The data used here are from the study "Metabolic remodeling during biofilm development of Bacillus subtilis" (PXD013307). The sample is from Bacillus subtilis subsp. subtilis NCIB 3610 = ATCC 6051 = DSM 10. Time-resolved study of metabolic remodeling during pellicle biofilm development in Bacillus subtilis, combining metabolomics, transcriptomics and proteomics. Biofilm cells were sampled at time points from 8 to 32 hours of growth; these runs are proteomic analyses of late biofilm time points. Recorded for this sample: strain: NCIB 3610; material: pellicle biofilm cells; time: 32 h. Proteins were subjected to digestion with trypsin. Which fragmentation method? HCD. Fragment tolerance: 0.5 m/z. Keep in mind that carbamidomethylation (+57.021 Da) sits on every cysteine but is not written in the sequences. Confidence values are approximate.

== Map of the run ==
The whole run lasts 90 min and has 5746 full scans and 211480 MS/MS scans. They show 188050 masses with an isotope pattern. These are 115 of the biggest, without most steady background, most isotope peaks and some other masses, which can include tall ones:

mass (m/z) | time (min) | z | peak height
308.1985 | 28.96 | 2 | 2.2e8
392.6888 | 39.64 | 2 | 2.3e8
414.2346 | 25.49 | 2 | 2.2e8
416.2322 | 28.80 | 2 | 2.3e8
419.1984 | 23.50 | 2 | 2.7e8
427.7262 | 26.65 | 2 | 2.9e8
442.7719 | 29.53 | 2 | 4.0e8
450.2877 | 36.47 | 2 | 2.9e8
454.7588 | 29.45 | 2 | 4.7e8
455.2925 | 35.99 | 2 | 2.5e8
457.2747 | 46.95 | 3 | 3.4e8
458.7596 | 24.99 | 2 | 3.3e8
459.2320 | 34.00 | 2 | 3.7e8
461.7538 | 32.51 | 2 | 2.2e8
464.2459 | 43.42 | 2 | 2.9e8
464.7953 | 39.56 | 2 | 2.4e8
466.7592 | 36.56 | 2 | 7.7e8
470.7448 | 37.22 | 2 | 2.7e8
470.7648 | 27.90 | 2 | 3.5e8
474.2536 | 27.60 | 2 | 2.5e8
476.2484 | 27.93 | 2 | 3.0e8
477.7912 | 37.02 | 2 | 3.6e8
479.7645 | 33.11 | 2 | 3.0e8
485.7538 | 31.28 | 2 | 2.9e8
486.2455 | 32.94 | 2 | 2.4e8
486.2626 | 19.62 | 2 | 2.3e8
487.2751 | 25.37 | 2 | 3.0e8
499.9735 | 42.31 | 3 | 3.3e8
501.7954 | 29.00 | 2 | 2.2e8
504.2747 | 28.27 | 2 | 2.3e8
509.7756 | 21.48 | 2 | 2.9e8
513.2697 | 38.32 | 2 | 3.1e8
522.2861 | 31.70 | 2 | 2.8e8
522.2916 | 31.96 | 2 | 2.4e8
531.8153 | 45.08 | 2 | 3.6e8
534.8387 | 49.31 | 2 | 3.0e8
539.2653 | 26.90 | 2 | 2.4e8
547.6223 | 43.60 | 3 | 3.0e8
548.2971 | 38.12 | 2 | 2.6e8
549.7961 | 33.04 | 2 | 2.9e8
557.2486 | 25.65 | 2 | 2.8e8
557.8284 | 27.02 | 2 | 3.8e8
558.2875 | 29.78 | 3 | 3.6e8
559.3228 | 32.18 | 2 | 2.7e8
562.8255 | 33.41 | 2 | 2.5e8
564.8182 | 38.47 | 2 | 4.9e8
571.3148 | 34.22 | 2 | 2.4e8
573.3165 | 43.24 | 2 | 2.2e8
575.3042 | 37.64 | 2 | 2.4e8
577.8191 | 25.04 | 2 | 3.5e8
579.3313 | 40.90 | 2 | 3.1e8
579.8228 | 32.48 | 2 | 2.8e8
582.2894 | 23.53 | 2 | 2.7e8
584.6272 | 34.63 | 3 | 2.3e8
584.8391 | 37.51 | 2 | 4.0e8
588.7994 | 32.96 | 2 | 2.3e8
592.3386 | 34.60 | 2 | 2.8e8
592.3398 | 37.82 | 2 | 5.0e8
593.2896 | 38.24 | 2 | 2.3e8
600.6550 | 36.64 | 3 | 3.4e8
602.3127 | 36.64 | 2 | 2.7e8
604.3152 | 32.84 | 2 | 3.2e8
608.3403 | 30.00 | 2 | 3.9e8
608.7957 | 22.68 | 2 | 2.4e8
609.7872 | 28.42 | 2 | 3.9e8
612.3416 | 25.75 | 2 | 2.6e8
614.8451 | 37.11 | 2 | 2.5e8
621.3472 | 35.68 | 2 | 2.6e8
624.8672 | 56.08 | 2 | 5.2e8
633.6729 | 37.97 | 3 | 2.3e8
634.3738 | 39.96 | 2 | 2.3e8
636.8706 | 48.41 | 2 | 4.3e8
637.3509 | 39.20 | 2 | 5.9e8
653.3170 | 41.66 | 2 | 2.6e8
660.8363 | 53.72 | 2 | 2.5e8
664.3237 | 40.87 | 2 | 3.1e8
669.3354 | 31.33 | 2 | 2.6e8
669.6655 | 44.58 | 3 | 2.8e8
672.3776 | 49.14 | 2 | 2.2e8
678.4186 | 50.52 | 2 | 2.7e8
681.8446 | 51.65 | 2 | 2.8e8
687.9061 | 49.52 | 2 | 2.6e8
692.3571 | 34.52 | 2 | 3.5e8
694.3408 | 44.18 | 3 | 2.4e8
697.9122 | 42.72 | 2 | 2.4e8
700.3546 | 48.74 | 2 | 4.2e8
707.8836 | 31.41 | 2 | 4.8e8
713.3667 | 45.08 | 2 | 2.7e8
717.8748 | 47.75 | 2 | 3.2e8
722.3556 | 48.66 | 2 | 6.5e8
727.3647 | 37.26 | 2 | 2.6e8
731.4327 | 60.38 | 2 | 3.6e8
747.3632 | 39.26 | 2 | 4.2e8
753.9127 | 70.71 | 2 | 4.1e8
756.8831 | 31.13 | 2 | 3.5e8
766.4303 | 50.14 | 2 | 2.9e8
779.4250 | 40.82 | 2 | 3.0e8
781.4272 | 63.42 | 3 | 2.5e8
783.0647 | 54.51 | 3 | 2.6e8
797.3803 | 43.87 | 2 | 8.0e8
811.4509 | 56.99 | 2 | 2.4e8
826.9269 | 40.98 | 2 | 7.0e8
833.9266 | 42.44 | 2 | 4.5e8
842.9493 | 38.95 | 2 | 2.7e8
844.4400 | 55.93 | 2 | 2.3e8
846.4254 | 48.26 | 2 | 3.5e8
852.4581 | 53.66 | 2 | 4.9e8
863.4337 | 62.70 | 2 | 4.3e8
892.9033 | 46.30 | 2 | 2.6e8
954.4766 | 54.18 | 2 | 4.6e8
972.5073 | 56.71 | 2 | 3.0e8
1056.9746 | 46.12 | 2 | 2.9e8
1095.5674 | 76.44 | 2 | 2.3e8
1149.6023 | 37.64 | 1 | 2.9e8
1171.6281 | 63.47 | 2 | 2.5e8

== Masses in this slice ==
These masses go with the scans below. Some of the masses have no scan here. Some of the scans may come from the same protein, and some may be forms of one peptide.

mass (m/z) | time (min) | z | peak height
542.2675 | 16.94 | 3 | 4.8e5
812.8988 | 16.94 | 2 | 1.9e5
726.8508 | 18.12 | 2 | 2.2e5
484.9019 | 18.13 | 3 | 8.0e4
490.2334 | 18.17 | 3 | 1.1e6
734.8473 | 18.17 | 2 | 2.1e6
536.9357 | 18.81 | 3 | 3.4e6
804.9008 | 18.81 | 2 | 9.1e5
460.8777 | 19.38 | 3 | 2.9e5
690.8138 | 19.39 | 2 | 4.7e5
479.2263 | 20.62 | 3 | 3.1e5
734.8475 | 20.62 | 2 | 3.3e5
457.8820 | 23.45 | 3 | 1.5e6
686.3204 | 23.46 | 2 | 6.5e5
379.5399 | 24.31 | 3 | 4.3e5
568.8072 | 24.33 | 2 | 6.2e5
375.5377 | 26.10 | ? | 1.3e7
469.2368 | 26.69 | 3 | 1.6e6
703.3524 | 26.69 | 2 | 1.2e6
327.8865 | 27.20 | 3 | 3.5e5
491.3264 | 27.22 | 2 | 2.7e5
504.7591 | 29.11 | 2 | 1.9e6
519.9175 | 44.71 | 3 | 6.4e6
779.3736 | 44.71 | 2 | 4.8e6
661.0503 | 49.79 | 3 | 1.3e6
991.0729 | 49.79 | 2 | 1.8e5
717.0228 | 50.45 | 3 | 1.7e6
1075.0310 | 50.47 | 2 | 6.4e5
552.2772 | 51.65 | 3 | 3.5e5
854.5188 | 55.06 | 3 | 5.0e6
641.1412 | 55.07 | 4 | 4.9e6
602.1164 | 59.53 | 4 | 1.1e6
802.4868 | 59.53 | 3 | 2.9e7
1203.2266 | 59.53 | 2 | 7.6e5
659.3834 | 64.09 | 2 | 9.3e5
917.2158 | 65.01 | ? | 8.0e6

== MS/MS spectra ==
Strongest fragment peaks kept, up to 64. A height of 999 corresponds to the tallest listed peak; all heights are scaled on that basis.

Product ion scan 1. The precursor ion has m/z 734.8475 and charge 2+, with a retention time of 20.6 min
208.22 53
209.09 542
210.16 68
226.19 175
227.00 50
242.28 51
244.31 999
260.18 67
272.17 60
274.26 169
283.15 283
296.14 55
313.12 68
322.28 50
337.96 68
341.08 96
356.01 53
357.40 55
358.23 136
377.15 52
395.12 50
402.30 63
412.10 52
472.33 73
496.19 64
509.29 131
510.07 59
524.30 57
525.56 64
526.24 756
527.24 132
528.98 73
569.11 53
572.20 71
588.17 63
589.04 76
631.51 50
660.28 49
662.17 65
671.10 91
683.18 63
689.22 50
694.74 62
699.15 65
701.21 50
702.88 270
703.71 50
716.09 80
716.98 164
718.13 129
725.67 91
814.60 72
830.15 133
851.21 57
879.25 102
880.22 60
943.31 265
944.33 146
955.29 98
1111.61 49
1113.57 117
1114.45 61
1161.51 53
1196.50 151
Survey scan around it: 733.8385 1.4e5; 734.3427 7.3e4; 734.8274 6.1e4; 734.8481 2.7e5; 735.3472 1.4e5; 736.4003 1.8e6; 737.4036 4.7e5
Best candidate: HAM[Oxidation]GTSDNIPANPK 0.99
From: Probable siderophore-binding lipoprotein YfiY (yfiY, O31567)
Fragment ions: 244.31 -> y2; 358.23 -> y3; 526.24 -> y5; 377.15 -> y7^2; 955.29 -> y9; 1113.57 -> y11; 209.09 -> b2; 356.01 -> b3; 716.09 -> b7; 830.15 -> b8; 943.31 -> b9; 1111.61 -> b11; 226.19 -> y2-H2O; 341.08 -> y3-NH3; 412.10 -> y4-NH3; 509.29 -> y5-NH3; 337.96 -> b3-H2O; 395.12 -> b4-H2O; 496.19 -> b5-H2O; 725.67 -> prec-H2O^2; 527.24 -> y5 M+1; 944.33 -> b9 M+1; 1114.45 -> y11 M+1

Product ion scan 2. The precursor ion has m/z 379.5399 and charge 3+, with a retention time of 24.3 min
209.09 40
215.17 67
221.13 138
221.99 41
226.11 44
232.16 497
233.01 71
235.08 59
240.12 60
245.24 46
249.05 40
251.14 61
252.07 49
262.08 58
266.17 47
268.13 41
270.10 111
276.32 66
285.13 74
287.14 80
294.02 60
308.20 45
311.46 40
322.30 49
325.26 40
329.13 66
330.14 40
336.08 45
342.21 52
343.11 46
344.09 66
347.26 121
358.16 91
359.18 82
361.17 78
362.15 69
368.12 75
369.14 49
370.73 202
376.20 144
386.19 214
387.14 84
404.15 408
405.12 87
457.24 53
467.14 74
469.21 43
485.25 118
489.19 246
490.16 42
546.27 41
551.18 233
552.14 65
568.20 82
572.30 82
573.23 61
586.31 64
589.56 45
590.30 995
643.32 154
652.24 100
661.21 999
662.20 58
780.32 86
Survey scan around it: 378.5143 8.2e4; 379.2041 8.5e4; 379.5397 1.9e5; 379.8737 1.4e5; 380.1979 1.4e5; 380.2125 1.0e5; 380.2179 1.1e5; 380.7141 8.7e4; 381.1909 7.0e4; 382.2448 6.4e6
Best candidate: KGTVVTFGDGR 0.99
From: S-adenosylmethionine:tRNA ribosyltransferase-isomerase (queA, O32054)
Fragment ions: 232.16 -> y2; 347.26 -> y3; 404.15 -> y4; 551.18 -> y5; 652.24 -> y6; 376.20 -> y7^2; 287.14 -> b3; 386.19 -> b4; 485.25 -> b5; 586.31 -> b6; 329.13 -> y3-H2O; 270.10 -> b3-NH3; 358.16 -> a4 or b7-H2O^2; 405.12 -> y4 M+1; 552.14 -> y5 M+1

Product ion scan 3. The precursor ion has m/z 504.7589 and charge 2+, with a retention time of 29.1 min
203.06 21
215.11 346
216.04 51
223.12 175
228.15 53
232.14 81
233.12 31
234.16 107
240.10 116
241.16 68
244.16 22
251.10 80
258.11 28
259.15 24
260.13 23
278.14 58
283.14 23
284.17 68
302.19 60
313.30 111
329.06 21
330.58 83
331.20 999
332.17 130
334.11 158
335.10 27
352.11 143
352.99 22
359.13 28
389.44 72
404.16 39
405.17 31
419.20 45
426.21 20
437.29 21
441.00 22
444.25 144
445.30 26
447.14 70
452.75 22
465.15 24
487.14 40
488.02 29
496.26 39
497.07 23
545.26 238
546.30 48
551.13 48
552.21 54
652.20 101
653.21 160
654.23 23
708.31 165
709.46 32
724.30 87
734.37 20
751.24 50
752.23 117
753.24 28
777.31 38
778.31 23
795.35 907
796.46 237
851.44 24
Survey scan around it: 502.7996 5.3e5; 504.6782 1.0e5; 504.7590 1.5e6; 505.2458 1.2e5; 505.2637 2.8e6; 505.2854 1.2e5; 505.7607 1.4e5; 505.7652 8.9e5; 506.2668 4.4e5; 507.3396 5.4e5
Compared with scan 2, the neutral mass is about 128.09 Da lighter. The peaks in common include scan 2's y2, y4 and y6. Moved by the same mass: scan 2's b4 to 258.11 (b3 here).
Best candidate: GTVVTFGDGR 0.80
From: S-adenosylmethionine:tRNA ribosyltransferase-isomerase (queA, O32054), if the peptide is right
Fragment ions: 232.14 -> y2; 404.16 -> y4; 652.20 -> y6; 258.11 -> b3; 777.31 -> b8; 215.11 -> y2-NH3; 734.37 -> y7-NH3; 240.10 -> b3-H2O; 778.31 -> b8 M+1

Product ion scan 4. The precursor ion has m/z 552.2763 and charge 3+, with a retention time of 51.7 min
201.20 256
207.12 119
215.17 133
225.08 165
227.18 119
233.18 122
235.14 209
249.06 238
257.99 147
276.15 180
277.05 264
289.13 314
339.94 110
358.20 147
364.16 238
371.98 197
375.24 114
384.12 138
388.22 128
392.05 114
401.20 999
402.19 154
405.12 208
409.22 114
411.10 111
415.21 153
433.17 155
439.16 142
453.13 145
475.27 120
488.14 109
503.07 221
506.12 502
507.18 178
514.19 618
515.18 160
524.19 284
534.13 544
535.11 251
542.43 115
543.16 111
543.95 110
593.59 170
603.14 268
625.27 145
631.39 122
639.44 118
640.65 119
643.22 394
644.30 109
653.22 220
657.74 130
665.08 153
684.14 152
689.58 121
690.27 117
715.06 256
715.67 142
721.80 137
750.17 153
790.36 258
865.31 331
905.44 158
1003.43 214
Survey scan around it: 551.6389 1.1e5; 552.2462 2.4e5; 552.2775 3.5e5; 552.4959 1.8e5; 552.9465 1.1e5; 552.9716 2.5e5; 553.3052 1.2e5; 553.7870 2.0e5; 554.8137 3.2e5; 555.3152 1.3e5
Best candidate: M[Oxidation]KVDLFDFELPER 0.99
From: S-adenosylmethionine:tRNA ribosyltransferase-isomerase (queA, O32054)
Fragment ions: 401.20 -> y3; 201.20 -> y3^2; 514.19 -> y4; 643.22 -> y5; 790.36 -> y6; 905.44 -> y7; 453.13 -> y7^2; 640.65 -> y10^2; 690.27 -> y11^2; 603.14 -> b5; 865.31 -> b7; 433.17 -> b7^2; 384.12 -> y3-NH3; 625.27 -> y5-H2O; 257.99 -> b2-H2O; 402.19 -> y3 M+1; 515.18 -> y4 M+1; 644.30 -> y5 M+1

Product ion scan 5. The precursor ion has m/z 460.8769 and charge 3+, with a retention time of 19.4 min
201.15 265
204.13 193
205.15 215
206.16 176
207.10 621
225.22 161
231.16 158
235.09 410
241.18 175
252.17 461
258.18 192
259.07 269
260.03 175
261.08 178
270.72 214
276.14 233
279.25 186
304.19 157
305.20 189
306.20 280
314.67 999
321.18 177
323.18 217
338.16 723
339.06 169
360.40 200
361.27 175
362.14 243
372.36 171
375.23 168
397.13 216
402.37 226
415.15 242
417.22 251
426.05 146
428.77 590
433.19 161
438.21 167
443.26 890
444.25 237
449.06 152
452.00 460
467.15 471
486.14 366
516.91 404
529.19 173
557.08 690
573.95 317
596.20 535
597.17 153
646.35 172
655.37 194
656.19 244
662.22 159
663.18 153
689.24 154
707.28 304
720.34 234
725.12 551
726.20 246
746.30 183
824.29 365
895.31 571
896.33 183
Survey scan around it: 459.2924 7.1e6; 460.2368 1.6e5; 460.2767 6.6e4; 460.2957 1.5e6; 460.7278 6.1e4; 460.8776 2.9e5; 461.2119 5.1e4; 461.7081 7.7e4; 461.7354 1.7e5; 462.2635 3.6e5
Best candidate: AYNHAVEEEYR 0.99
From: S-adenosylmethionine:tRNA ribosyltransferase-isomerase (queA, O32054)
Fragment ions: 338.16 -> y2; 467.15 -> y3; 596.20 -> y4; 725.12 -> y5; 824.29 -> y6; 895.31 -> y7; 516.91 -> y8^2; 573.95 -> y9^2; 655.37 -> y10^2; 235.09 -> b2; 486.14 -> b4; 557.08 -> b5; 279.25 -> b5^2; 656.19 -> b6; 207.10 -> a2; 597.17 -> y4 M+1; 726.20 -> y5 M+1

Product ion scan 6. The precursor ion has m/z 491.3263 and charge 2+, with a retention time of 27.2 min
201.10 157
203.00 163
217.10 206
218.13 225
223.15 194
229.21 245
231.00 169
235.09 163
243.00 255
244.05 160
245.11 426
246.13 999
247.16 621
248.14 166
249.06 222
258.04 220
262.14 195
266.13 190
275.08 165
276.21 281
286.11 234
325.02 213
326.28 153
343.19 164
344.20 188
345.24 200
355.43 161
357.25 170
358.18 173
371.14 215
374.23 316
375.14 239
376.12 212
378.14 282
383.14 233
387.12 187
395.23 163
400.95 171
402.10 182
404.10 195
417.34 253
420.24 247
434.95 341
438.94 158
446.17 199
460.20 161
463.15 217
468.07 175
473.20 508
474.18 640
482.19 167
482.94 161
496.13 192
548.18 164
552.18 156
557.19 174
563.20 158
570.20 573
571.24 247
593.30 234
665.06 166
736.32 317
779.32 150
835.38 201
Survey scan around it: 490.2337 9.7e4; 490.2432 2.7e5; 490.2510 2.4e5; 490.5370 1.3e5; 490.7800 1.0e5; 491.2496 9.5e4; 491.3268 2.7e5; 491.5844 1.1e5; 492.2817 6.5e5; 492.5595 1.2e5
Best candidate: LGIKPVGAVK 0.98
From: Probable siderophore-binding lipoprotein YfiY (yfiY, O31567)
Fragment ions: 246.13 -> y2; 374.23 -> y4; 473.20 -> y5; 570.20 -> y6; 434.95 -> y9^2; 736.32 -> b8; 835.38 -> b9; 266.13 -> b3-H2O; 395.23 -> b4-NH3; 482.19 -> prec-H2O^2; 571.24 -> y6 M+1

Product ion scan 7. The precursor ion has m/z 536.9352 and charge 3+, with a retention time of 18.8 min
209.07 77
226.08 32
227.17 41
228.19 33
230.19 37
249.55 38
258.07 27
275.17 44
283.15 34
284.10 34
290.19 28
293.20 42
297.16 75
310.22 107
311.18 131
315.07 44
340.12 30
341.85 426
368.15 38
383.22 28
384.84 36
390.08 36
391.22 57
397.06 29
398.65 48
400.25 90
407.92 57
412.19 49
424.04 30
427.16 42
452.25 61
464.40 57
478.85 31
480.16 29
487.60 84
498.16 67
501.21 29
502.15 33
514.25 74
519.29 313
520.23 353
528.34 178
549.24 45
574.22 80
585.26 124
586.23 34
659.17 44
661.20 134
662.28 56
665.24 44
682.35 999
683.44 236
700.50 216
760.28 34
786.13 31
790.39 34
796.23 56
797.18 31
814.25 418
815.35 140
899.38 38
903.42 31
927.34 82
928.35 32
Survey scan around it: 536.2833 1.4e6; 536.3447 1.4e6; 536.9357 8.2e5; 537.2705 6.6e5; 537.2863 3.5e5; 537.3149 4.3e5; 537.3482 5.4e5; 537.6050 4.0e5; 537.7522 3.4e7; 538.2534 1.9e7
Best candidate: HAMGTSDNIPANPKR 0.99
From: Probable siderophore-binding lipoprotein YfiY (yfiY, O31567)
Fragment ions: 400.25 -> y3; 514.25 -> y4; 585.26 -> y5; 682.35 -> y6; 209.07 -> b2; 340.12 -> b3; 397.06 -> b4; 498.16 -> b5; 814.25 -> b8; 927.34 -> b9; 383.22 -> y3-NH3; 480.16 -> b5-H2O; 796.23 -> b8-H2O; 341.85 -> y6^2 or b7-H2O^2; 586.23 -> y5 M+1; 683.44 -> y6 M+1; 797.18 -> b8-H2O M+1; 815.35 -> b8 M+1; 928.35 -> b9 M+1

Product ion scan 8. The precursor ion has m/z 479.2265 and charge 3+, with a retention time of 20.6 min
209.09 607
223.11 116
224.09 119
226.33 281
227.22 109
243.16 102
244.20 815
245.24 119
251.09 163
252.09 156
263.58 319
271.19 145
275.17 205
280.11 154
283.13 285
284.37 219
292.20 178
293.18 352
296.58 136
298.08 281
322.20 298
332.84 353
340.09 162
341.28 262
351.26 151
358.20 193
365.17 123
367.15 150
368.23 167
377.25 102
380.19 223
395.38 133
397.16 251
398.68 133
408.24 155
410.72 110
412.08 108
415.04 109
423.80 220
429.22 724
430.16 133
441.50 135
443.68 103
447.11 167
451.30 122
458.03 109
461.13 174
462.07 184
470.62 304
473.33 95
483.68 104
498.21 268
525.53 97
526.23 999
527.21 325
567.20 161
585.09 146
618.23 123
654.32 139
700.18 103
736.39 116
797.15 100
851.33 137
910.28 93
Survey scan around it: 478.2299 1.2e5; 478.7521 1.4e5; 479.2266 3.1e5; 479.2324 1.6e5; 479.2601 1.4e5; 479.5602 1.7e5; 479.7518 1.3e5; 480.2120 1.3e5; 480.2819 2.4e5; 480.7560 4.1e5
Against scan 1, the neutral mass is about 33.02 Da lighter. Shared peaks include that scan's b2, y2, y3 and y5. Moved by the same mass: that scan's b9 to 910.28.
Best candidate: HAMGTSDN[Ammonia-loss]IPANPK 0.75
From: Probable siderophore-binding lipoprotein YfiY (yfiY, O31567), if the peptide is right
Fragment ions: 244.20 -> y2; 358.20 -> y3; 429.22 -> y4; 526.23 -> y5; 263.58 -> y5^2; 736.39 -> y7; 851.33 -> y8; 209.09 -> b2; 340.09 -> b3; 397.16 -> b4; 498.21 -> b5; 293.18 -> b6^2; 700.18 -> b7; 910.28 -> b9; 567.20 -> b6-H2O; 430.16 -> y4 M+1; 527.21 -> y5 M+1

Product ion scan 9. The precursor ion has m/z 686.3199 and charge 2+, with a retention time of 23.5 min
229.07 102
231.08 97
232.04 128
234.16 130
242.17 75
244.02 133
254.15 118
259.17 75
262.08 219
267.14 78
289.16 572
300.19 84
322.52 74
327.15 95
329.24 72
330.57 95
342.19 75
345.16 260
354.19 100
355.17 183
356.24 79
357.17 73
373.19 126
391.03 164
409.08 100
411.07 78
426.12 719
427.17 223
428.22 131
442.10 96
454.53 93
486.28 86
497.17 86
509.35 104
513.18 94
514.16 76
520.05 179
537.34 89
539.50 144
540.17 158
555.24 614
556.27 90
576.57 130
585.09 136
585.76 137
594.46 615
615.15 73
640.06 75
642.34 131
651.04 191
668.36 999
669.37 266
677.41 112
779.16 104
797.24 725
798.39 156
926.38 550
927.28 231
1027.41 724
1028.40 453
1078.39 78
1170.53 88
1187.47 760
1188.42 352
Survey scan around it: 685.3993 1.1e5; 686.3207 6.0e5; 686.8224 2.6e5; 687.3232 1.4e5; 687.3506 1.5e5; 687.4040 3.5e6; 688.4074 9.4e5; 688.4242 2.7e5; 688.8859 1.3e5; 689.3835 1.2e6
Best candidate: AICTEELEHGGR 0.99
From: S-adenosylmethionine:tRNA ribosyltransferase-isomerase (queA, O32054)
Fragment ions: 232.04 -> y2; 289.16 -> y3; 426.12 -> y4; 555.24 -> y5; 668.36 -> y6; 797.24 -> y7; 926.38 -> y8; 1027.41 -> y9; 1187.47 -> y10; 594.46 -> y10^2; 651.04 -> y11^2; 345.16 -> b3; 327.15 -> b3-H2O; 677.41 -> prec-H2O^2; 427.17 -> y4 M+1; 556.27 -> y5 M+1; 669.37 -> y6 M+1; 798.39 -> y7 M+1; 927.28 -> y8 M+1; 1028.40 -> y9 M+1; 1188.42 -> y10 M+1

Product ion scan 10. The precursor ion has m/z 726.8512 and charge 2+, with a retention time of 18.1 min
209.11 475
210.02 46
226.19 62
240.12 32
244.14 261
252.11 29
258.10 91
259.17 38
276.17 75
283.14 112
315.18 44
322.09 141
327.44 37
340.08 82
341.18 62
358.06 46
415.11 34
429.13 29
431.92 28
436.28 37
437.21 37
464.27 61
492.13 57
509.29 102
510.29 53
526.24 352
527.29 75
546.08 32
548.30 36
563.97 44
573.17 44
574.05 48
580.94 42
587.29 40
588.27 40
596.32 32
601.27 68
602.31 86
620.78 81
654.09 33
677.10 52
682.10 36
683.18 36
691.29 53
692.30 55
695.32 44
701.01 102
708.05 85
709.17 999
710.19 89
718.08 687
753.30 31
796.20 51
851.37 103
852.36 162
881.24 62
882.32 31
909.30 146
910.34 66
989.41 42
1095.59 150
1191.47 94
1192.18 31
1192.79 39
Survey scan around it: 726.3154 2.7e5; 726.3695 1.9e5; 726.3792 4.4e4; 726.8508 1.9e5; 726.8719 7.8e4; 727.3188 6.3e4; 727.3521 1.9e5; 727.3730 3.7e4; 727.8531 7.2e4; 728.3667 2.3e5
Against scan 1, the neutral mass is about 15.99 Da lighter. Shared peaks include scan 1's b2, y2, y3 and y5. Shifted by that mass: scan 1's b3 to 340.08.
Best candidate: HAMGTSDNIPANPK 0.99
From: Probable siderophore-binding lipoprotein YfiY (yfiY, O31567)
Fragment ions: 244.14 -> y2; 358.06 -> y3; 429.13 -> y4; 526.24 -> y5; 209.11 -> b2; 340.08 -> b3; 226.19 -> y2-H2O; 509.29 -> y5-NH3; 851.37 -> y8-NH3; 322.09 -> b3-H2O; 796.20 -> b8-H2O; 909.30 -> b9-H2O; 1191.47 -> b12-H2O; 1095.59 -> b11 or y11-H2O; 718.08 -> prec-H2O^2; 527.29 -> y5 M+1

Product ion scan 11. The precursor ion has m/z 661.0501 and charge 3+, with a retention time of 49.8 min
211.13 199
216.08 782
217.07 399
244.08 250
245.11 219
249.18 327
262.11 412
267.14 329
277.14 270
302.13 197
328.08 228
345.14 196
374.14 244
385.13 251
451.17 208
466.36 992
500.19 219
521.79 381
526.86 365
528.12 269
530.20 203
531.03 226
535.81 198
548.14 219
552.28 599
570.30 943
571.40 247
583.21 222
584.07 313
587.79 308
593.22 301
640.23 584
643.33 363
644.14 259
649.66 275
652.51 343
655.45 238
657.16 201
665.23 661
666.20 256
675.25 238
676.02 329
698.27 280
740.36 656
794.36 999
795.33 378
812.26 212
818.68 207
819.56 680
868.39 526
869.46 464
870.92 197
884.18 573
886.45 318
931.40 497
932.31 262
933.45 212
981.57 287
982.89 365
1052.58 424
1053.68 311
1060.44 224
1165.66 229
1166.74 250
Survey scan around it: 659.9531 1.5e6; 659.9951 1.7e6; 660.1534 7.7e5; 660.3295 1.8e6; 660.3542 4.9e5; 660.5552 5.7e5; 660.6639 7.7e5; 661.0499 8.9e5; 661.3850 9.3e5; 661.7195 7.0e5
Best candidate: TNEGTEALLALGIKPVGAVK 0.99
From: Probable siderophore-binding lipoprotein YfiY (yfiY, O31567)
Fragment ions: 374.14 -> y4; 570.30 -> y6; 698.27 -> y7; 981.57 -> y10; 1052.58 -> y11; 526.86 -> y11^2; 1165.66 -> y12; 583.21 -> y12^2; 640.23 -> y13^2; 740.36 -> y15^2; 216.08 -> b2; 345.14 -> b3; 552.28 -> y6-H2O; 385.13 -> b4-NH3; 328.08 -> b3-NH3 or y10^3; 675.25 -> y14^2 or a7; 868.39 -> y9 or b18^2; 571.40 -> y6 M+1; 1053.68 -> y11 M+1

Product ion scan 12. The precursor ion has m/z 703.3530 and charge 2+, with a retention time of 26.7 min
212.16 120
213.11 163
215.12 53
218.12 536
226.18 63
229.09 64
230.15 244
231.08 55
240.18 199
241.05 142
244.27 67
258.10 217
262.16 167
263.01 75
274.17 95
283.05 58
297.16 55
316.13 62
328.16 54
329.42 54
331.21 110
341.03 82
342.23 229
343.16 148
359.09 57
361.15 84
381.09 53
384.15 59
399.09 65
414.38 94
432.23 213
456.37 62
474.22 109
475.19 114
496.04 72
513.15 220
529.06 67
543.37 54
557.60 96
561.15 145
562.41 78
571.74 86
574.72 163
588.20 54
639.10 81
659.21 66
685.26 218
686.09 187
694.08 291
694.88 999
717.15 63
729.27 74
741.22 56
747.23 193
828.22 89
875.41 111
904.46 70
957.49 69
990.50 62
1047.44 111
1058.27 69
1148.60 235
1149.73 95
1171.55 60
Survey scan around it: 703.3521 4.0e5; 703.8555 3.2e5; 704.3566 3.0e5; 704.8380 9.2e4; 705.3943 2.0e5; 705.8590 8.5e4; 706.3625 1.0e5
Best candidate: QETGDKWETLAK 0.99
From: S-adenosylmethionine:tRNA ribosyltransferase-isomerase (queA, O32054)
Fragment ions: 218.12 -> y2; 331.21 -> y3; 432.23 -> y4; 561.15 -> y5; 747.23 -> y6; 875.41 -> y7; 990.50 -> y8; 1047.44 -> y9; 1148.60 -> y10; 574.72 -> y10^2; 258.10 -> b2; 359.09 -> b3; 659.21 -> b6; 543.37 -> y5-H2O; 729.27 -> y6-H2O; 240.18 -> b2-H2O; 341.03 -> b3-H2O; 342.23 -> b3-NH3; 399.09 -> b4-NH3; 513.15 -> b5-H2O; 828.22 -> b7-NH3; 957.49 -> b8-NH3; 1171.55 -> b10-NH3; 230.15 -> a2; 1149.73 -> y10 M+1

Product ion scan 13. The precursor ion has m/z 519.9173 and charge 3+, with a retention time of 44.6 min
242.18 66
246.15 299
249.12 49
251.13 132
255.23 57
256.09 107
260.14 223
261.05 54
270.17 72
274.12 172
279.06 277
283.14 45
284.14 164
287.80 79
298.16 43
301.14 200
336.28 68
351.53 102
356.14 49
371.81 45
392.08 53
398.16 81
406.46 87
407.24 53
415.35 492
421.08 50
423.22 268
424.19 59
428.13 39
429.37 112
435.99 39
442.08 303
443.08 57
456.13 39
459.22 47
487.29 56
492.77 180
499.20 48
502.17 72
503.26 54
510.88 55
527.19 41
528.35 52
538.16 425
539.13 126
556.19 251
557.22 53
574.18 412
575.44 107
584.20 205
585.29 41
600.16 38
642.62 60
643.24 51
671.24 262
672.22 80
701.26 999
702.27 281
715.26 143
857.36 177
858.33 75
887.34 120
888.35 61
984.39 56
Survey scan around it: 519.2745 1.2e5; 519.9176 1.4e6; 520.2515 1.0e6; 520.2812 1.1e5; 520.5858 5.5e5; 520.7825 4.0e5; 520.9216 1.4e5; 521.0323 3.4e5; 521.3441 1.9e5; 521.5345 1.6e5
Best candidate: SWKGDPWYDYLK 0.99
From: Probable siderophore-binding lipoprotein YfiY (yfiY, O31567)
Fragment ions: 260.14 -> y2; 423.22 -> y3; 538.16 -> y4; 701.26 -> y5; 887.34 -> y6; 984.39 -> y7; 492.77 -> y7^2; 274.12 -> b2; 459.22 -> b4; 574.18 -> b5; 671.24 -> b6; 336.28 -> b6^2; 857.36 -> b7; 429.37 -> b7^2; 256.09 -> b2-H2O; 442.08 -> b4-NH3; 556.19 -> b5-H2O; 246.15 -> a2; 424.19 -> y3 M+1; 443.08 -> b4-NH3 M+1; 539.13 -> y4 M+1; 672.22 -> b6 M+1; 702.27 -> y5 M+1; 858.33 -> b7 M+1; 888.35 -> y6 M+1

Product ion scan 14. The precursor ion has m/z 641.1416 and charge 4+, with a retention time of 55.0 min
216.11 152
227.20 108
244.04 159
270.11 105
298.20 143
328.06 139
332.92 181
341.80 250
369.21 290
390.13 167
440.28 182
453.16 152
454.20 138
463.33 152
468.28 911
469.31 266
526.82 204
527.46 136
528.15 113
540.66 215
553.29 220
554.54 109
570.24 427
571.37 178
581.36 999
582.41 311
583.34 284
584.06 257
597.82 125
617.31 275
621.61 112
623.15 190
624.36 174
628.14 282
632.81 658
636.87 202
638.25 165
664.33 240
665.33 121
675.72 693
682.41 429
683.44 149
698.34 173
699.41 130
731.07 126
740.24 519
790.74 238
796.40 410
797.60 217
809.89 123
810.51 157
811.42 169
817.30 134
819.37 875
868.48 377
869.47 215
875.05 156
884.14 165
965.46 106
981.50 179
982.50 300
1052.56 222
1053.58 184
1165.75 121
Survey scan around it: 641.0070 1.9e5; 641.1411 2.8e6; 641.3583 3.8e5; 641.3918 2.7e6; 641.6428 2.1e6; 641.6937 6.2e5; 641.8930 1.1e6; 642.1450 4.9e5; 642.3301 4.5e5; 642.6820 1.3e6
Against scan 11, this peptide measures about 580.41 Da heavier. The peaks in common include that scan's y6, y7, y10, y11, y11^2, y12 and y15^2. Shifted by that mass: that scan's b2 to 796.40 (b7 here).
Best candidate: RIVVLTNEGTEALLALGIKPVGAVK 0.99
From: Probable siderophore-binding lipoprotein YfiY (yfiY, O31567)
Fragment ions: 570.24 -> y6; 698.34 -> y7; 811.42 -> y8; 868.48 -> y9; 981.50 -> y10; 1052.56 -> y11; 526.82 -> y11^2; 1165.75 -> y12; 675.72 -> y14^2; 740.24 -> y15^2; 819.37 -> y17^2; 270.11 -> b2; 369.21 -> b3; 468.28 -> b4; 581.36 -> b5; 682.41 -> b6; 341.80 -> b6^2; 796.40 -> b7; 463.33 -> b8^2; 982.50 -> b9; 965.46 -> b9-NH3; 440.28 -> a4; 790.74 -> y16^2 or b15^2; 636.87 -> prec-H2O^4; 469.31 -> b4 M+1; 571.37 -> y6 M+1; 582.41 -> b5 M+1; 683.44 -> b6 M+1; 869.47 -> y9 M+1; 1053.58 -> y11 M+1

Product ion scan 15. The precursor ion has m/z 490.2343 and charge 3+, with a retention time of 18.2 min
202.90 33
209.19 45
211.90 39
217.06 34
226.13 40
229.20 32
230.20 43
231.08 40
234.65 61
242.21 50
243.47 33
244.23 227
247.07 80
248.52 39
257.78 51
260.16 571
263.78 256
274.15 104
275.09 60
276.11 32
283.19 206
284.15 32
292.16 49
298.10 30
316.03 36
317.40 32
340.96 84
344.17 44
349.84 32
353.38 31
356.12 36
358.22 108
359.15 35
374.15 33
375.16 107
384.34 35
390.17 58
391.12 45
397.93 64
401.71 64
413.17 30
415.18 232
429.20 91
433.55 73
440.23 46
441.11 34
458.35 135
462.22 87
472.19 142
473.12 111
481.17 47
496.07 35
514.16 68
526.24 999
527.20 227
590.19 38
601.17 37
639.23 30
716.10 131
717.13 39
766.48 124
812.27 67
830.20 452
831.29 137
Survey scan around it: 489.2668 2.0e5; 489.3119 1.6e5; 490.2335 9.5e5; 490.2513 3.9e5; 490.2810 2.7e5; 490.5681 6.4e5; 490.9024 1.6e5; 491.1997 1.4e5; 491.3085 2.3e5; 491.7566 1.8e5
The same neutral mass as scan 1, at another charge, but 2 min earlier. Shared peaks include that scan's b2, b3, b7, b8, y2, y3 and y5.
Best candidate: HAM[Oxidation]GTSDNIPANPK 0.99
From: Probable siderophore-binding lipoprotein YfiY (yfiY, O31567)
Fragment ions: 244.23 -> y2; 358.22 -> y3; 429.20 -> y4; 526.24 -> y5; 263.78 -> y5^2; 209.19 -> b2; 356.12 -> b3; 413.17 -> b4; 514.16 -> b5; 601.17 -> b6; 716.10 -> b7; 830.20 -> b8; 472.19 -> b9^2; 226.13 -> y2-H2O; 812.27 -> b8-H2O; 359.15 -> y3 M+1; 527.20 -> y5 M+1; 717.13 -> b7 M+1; 831.29 -> b8 M+1

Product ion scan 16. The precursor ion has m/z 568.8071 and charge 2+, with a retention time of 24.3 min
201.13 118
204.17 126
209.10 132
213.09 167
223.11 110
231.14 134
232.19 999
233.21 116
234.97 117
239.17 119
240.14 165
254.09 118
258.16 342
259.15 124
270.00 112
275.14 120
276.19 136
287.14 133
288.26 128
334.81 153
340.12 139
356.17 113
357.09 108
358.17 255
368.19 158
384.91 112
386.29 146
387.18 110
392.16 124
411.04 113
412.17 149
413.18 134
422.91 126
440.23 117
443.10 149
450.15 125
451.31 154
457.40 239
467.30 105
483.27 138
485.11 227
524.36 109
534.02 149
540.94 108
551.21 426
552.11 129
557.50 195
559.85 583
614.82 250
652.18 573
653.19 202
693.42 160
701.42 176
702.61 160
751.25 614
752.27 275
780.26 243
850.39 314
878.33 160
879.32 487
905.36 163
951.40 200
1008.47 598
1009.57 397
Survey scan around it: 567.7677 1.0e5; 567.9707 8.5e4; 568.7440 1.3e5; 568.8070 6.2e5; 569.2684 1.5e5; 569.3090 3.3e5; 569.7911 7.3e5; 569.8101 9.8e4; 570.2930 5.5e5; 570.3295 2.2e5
The same neutral mass as scan 2, at another charge and at about the same time. The peaks in common include scan 2's b3, b4, y2, y5 and y6.
Best candidate: KGTVVTFGDGR 0.99
From: S-adenosylmethionine:tRNA ribosyltransferase-isomerase (queA, O32054)
Fragment ions: 232.19 -> y2; 551.21 -> y5; 276.19 -> y5^2; 652.18 -> y6; 751.25 -> y7; 850.39 -> y8; 951.40 -> y9; 1008.47 -> y10; 287.14 -> b3; 386.29 -> b4; 905.36 -> b9; 270.00 -> b3-NH3; 368.19 -> b4-H2O; 358.17 -> a4; 467.30 -> b5-H2O or y9-H2O^2; 559.85 -> prec-H2O^2; 552.11 -> y5 M+1; 653.19 -> y6 M+1; 752.27 -> y7 M+1; 1009.57 -> y10 M+1

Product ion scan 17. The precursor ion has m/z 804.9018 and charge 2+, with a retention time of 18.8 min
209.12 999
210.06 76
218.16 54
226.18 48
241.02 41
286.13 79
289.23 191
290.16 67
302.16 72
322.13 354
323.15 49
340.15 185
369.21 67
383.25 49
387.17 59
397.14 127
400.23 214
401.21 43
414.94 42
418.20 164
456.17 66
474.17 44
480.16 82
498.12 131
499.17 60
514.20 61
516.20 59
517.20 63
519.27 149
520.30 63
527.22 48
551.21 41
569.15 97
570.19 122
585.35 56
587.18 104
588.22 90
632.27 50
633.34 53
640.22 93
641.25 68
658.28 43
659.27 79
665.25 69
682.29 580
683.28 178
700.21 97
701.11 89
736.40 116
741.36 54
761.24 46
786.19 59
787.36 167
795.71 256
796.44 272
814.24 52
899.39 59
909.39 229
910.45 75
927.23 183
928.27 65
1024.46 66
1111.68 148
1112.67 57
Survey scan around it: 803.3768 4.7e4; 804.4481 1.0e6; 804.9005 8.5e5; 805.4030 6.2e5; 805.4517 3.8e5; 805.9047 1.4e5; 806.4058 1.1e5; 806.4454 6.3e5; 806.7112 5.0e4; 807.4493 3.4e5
The same neutral mass as scan 7, in a different charge state and at about the same time. Recurring here: scan 7's b3, b4, b5, b8, b9, y3, y4 and y6.
Best candidate: HAMGTSDNIPANPKR 0.99
From: Probable siderophore-binding lipoprotein YfiY (yfiY, O31567)
Fragment ions: 400.23 -> y3; 514.20 -> y4; 682.29 -> y6; 1111.68 -> y10; 736.40 -> y14^2; 209.12 -> b2; 340.15 -> b3; 397.14 -> b4; 498.12 -> b5; 700.21 -> b7; 814.24 -> b8; 927.23 -> b9; 286.13 -> y2-NH3; 383.25 -> y3-NH3; 665.25 -> y6-NH3; 322.13 -> b3-H2O; 480.16 -> b5-H2O; 369.21 -> a4; 899.39 -> a9; 909.39 -> y8 or b9-H2O; 401.21 -> y3 M+1; 499.17 -> b5 M+1; 683.28 -> y6 M+1; 928.27 -> b9 M+1; 1112.67 -> y10 M+1

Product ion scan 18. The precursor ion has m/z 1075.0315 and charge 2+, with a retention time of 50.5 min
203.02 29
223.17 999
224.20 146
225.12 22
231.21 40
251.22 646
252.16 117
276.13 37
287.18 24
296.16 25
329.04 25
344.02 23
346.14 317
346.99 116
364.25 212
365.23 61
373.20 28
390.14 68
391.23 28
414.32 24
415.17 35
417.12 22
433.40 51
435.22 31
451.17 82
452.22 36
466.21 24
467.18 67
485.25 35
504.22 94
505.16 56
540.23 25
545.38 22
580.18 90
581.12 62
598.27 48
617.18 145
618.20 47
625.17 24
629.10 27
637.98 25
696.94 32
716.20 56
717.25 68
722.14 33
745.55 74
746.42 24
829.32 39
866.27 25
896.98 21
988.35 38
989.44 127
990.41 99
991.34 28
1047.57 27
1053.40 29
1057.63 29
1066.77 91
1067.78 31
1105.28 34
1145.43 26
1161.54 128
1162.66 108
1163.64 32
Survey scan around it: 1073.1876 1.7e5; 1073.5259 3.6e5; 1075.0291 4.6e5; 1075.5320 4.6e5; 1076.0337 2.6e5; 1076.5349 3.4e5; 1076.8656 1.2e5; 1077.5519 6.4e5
Best candidate: HIISFFNEGDCLVLNNTR 0.99
From: S-adenosylmethionine:tRNA ribosyltransferase-isomerase (queA, O32054)
Fragment ions: 276.13 -> y2; 390.14 -> y3; 504.22 -> y4; 617.18 -> y5; 829.32 -> y7; 989.44 -> y8; 1161.54 -> y10; 251.22 -> b2; 364.25 -> b3; 451.17 -> b4; 598.27 -> b5; 745.55 -> b6; 988.35 -> b8; 373.20 -> y3-NH3; 346.14 -> b3-H2O; 580.18 -> b5-H2O; 223.17 -> a2; 365.23 -> b3 M+1; 618.20 -> y5 M+1; 746.42 -> b6 M+1; 990.41 -> y8 M+1; 1162.66 -> y10 M+1

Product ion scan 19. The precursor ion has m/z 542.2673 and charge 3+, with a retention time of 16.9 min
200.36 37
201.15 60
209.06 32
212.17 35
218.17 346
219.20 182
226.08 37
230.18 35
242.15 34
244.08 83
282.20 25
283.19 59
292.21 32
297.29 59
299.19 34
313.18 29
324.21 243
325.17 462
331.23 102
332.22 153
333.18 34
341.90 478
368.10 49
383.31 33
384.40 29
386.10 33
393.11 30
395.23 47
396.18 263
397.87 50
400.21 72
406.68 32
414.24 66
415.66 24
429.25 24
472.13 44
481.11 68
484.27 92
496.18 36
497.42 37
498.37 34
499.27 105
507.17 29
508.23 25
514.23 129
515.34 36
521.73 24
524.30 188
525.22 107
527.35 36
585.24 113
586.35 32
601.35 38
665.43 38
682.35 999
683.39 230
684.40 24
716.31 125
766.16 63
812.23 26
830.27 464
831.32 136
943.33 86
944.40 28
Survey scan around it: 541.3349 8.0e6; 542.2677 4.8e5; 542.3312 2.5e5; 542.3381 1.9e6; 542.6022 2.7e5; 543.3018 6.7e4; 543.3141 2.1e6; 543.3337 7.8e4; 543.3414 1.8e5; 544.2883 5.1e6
Relative to scan 17, this peptide measures about 15.99 Da heavier. Recurring here: scan 17's b2, y3, y4 and y6. Moved by the same mass: that scan's b7 to 716.31, b8 to 830.27, b9 to 943.33.
Best candidate: HAM[Oxidation]GTSDNIPANPKR 0.99
From: Probable siderophore-binding lipoprotein YfiY (yfiY, O31567)
Fragment ions: 400.21 -> y3; 514.23 -> y4; 585.24 -> y5; 682.35 -> y6; 341.90 -> y6^2; 209.06 -> b2; 716.31 -> b7; 830.27 -> b8; 415.66 -> b8^2; 943.33 -> b9; 472.13 -> b9^2; 484.27 -> b14^3; 812.23 -> b8-H2O; 515.34 -> y4 M+1; 586.35 -> y5 M+1; 683.39 -> y6 M+1; 831.32 -> b8 M+1; 944.40 -> b9 M+1

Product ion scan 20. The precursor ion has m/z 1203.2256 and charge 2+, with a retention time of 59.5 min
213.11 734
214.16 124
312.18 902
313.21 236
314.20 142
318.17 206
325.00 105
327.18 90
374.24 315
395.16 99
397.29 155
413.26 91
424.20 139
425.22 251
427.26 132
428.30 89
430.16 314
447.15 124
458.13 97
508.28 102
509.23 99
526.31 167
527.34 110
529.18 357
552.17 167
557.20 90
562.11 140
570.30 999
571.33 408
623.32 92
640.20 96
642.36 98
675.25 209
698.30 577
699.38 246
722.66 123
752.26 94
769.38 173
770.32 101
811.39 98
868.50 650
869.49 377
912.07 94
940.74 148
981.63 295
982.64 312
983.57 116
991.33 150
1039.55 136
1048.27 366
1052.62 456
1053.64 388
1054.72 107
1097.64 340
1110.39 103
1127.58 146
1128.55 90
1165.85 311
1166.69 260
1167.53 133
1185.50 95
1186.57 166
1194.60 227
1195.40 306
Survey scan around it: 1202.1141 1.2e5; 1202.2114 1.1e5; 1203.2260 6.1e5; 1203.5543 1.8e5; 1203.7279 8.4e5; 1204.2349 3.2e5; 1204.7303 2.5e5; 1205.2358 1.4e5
Compared with scan 14, the neutral mass is about 156.10 Da lighter. Shared peaks include scan 14's y6, y7, y8, y9, y10, y11 and y12. Shifted by that mass: scan 14's b3 to 213.11 (b2 here), b4 to 312.18 (b3 here), b5 to 425.22 (b4 here), b6 to 526.31 (b5 here).
Best candidate: IVVLTNEGTEALLALGIKPVGAVK 0.99
From: Probable siderophore-binding lipoprotein YfiY (yfiY, O31567)
Fragment ions: 374.24 -> y4; 570.30 -> y6; 698.30 -> y7; 811.39 -> y8; 868.50 -> y9; 981.63 -> y10; 1052.62 -> y11; 1165.85 -> y12; 940.74 -> y19^2; 1097.64 -> y22^2; 213.11 -> b2; 312.18 -> b3; 425.22 -> b4; 526.31 -> b5; 769.38 -> b7; 1127.58 -> b11; 508.28 -> b5-H2O; 623.32 -> b6-NH3; 1039.55 -> b10-NH3; 397.29 -> a4; 571.33 -> y6 M+1; 699.38 -> y7 M+1; 770.32 -> b7 M+1; 869.49 -> y9 M+1; 1053.64 -> y11 M+1; 1128.55 -> b11 M+1; 1166.69 -> y12 M+1

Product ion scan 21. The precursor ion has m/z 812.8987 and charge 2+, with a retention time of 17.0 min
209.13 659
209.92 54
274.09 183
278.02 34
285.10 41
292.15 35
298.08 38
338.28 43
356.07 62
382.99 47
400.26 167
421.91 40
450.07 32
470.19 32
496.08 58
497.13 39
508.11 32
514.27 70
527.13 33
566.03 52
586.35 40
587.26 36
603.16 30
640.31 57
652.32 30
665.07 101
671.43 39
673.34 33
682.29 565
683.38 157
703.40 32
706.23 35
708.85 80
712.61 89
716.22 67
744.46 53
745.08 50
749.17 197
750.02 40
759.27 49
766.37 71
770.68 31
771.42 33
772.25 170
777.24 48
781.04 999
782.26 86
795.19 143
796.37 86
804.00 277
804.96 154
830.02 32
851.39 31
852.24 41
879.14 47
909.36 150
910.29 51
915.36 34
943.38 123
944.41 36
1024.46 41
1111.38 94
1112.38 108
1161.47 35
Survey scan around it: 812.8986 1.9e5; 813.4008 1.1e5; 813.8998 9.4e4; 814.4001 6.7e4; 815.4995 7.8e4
The same neutral mass as scan 19, at another charge and at about the same time. Shared peaks include that scan's b2, b7, b9, y3 and y6.
Best candidate: HAM[Oxidation]GTSDNIPANPKR 0.99
From: Probable siderophore-binding lipoprotein YfiY (yfiY, O31567)
Fragment ions: 400.26 -> y3; 682.29 -> y6; 795.19 -> y7; 909.36 -> y8; 1024.46 -> y9; 708.85 -> y13^2; 744.46 -> y14^2; 209.13 -> b2; 356.07 -> b3; 716.22 -> b7; 943.38 -> b9; 285.10 -> y2-H2O; 496.08 -> b5-H2O; 915.36 -> a9; 1111.38 -> b11 or y10; 804.00 -> prec-H2O^2; 683.38 -> y6 M+1; 796.37 -> y7 M+1; 910.29 -> y8 M+1; 944.41 -> b9 M+1

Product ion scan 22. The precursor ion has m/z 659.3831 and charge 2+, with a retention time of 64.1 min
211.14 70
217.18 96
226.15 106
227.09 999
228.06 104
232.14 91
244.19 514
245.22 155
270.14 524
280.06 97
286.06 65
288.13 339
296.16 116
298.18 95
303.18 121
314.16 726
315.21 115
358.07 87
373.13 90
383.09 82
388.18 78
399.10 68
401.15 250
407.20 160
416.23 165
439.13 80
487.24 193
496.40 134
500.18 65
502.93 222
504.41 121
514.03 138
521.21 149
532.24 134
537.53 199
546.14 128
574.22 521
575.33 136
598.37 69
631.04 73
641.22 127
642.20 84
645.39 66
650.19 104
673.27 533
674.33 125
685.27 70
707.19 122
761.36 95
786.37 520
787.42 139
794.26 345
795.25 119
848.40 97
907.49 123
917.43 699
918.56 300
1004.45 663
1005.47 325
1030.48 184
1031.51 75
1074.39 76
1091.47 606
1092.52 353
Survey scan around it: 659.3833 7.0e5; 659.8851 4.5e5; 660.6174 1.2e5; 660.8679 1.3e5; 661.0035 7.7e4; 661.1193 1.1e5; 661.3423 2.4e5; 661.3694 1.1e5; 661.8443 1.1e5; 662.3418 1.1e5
Best candidate: SSLIMLVSALAGR 0.99
From: S-adenosylmethionine:tRNA ribosyltransferase-isomerase (queA, O32054)
Fragment ions: 232.14 -> y2; 303.18 -> y3; 416.23 -> y4; 487.24 -> y5; 574.22 -> y6; 673.27 -> y7; 786.37 -> y8; 917.43 -> y9; 1030.48 -> y10; 288.13 -> b3; 401.15 -> b4; 532.24 -> b5; 645.39 -> b6; 286.06 -> y3-NH3; 399.10 -> y4-NH3; 270.14 -> b3-H2O; 383.09 -> b4-H2O; 373.13 -> a4; 650.19 -> prec-H2O^2; 575.33 -> y6 M+1; 674.33 -> y7 M+1; 787.42 -> y8 M+1; 918.56 -> y9 M+1; 1031.51 -> y10 M+1

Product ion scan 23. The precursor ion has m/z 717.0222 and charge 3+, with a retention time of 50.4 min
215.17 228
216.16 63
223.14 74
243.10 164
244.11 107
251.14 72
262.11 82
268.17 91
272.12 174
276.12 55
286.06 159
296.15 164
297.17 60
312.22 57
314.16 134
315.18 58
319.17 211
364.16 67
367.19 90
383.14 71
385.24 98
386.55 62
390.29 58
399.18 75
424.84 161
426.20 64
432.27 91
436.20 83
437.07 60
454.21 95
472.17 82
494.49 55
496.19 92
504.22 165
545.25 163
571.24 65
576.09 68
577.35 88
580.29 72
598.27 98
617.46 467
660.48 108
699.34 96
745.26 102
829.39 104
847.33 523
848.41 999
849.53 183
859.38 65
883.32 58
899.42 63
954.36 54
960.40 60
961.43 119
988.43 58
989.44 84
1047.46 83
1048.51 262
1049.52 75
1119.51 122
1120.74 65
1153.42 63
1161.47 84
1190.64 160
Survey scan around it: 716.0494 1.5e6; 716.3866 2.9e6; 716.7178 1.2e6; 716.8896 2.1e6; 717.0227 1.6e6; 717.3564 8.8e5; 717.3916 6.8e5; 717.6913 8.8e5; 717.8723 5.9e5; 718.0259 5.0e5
The same neutral mass as scan 18, in a different charge state and at about the same time. Shared peaks include scan 18's b8, y2, y3, y4, y5, y7, y8 and y10.
Best candidate: HIISFFNEGDCLVLNNTR 0.99
From: S-adenosylmethionine:tRNA ribosyltransferase-isomerase (queA, O32054)
Fragment ions: 276.12 -> y2; 390.29 -> y3; 504.22 -> y4; 617.46 -> y5; 829.39 -> y7; 989.44 -> y8; 1161.47 -> y10; 251.14 -> b2; 364.16 -> b3; 598.27 -> b5; 745.26 -> b6; 859.38 -> b7; 988.43 -> b8; 699.34 -> y6-NH3; 580.29 -> b5-H2O; 223.14 -> a2; 960.40 -> a8

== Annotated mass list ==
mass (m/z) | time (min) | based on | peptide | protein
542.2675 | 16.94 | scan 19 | HAM[Oxidation]GTSDNIPANPKR | yfiY
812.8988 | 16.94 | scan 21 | HAM[Oxidation]GTSDNIPANPKR | yfiY
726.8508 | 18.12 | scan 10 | HAMGTSDNIPANPK | yfiY
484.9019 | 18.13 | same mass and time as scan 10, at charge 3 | HAMGTSDNIPANPK | yfiY
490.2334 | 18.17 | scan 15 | HAM[Oxidation]GTSDNIPANPK | yfiY
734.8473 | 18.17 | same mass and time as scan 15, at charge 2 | HAM[Oxidation]GTSDNIPANPK | yfiY
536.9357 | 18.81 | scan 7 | HAMGTSDNIPANPKR | yfiY
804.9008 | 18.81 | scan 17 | HAMGTSDNIPANPKR | yfiY
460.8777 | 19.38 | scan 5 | AYNHAVEEEYR | queA
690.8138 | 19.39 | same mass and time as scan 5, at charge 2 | AYNHAVEEEYR | queA
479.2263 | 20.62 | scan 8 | HAMGTSDN[Ammonia-loss]IPANPK (uncertain) | yfiY, if the peptide is right
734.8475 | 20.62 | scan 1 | HAM[Oxidation]GTSDNIPANPK | yfiY
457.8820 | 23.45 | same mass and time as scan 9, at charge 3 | AICTEELEHGGR | queA
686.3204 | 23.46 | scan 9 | AICTEELEHGGR | queA
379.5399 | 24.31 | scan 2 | KGTVVTFGDGR | queA
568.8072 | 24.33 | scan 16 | KGTVVTFGDGR | queA
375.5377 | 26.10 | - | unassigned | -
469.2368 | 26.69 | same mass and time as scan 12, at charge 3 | QETGDKWETLAK | queA
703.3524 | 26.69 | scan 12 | QETGDKWETLAK | queA
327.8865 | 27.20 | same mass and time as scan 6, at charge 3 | LGIKPVGAVK | yfiY
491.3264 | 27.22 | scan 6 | LGIKPVGAVK | yfiY
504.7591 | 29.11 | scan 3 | GTVVTFGDGR (uncertain) | queA, if the peptide is right
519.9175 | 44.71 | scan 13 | SWKGDPWYDYLK | yfiY
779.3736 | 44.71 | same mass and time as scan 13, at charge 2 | SWKGDPWYDYLK | yfiY
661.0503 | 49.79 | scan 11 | TNEGTEALLALGIKPVGAVK | yfiY
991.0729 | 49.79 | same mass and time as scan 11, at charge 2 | TNEGTEALLALGIKPVGAVK | yfiY
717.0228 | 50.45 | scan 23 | HIISFFNEGDCLVLNNTR | queA
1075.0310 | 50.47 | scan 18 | HIISFFNEGDCLVLNNTR | queA
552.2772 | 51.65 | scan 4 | M[Oxidation]KVDLFDFELPER | queA
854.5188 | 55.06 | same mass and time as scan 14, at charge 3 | RIVVLTNEGTEALLALGIKPVGAVK | yfiY
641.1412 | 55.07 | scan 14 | RIVVLTNEGTEALLALGIKPVGAVK | yfiY
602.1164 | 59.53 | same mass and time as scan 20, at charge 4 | IVVLTNEGTEALLALGIKPVGAVK | yfiY
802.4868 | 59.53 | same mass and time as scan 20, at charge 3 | IVVLTNEGTEALLALGIKPVGAVK | yfiY
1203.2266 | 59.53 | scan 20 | IVVLTNEGTEALLALGIKPVGAVK | yfiY
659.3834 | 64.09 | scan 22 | SSLIMLVSALAGR | queA
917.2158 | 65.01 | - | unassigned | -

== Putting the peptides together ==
- Scans 1, 6, 7, 10, 11, 13, 14, 15, 17, 19, 20 and 21: 7 peptides of Probable siderophore-binding lipoprotein YfiY (yfiY, O31567). These scans cover residues 42-92 of its 325 residues. Scan 8 may belong here too.
- Scans 2, 4, 5, 9, 12, 16, 18, 22 and 23: 7 peptides of S-adenosylmethionine:tRNA ribosyltransferase-isomerase (queA, O32054). These scans cover residues 1-13, 45-62, 86-97, 104-114, 117-128, 303-315 and 321-331 of its 342 residues. Scan 3 may belong here too.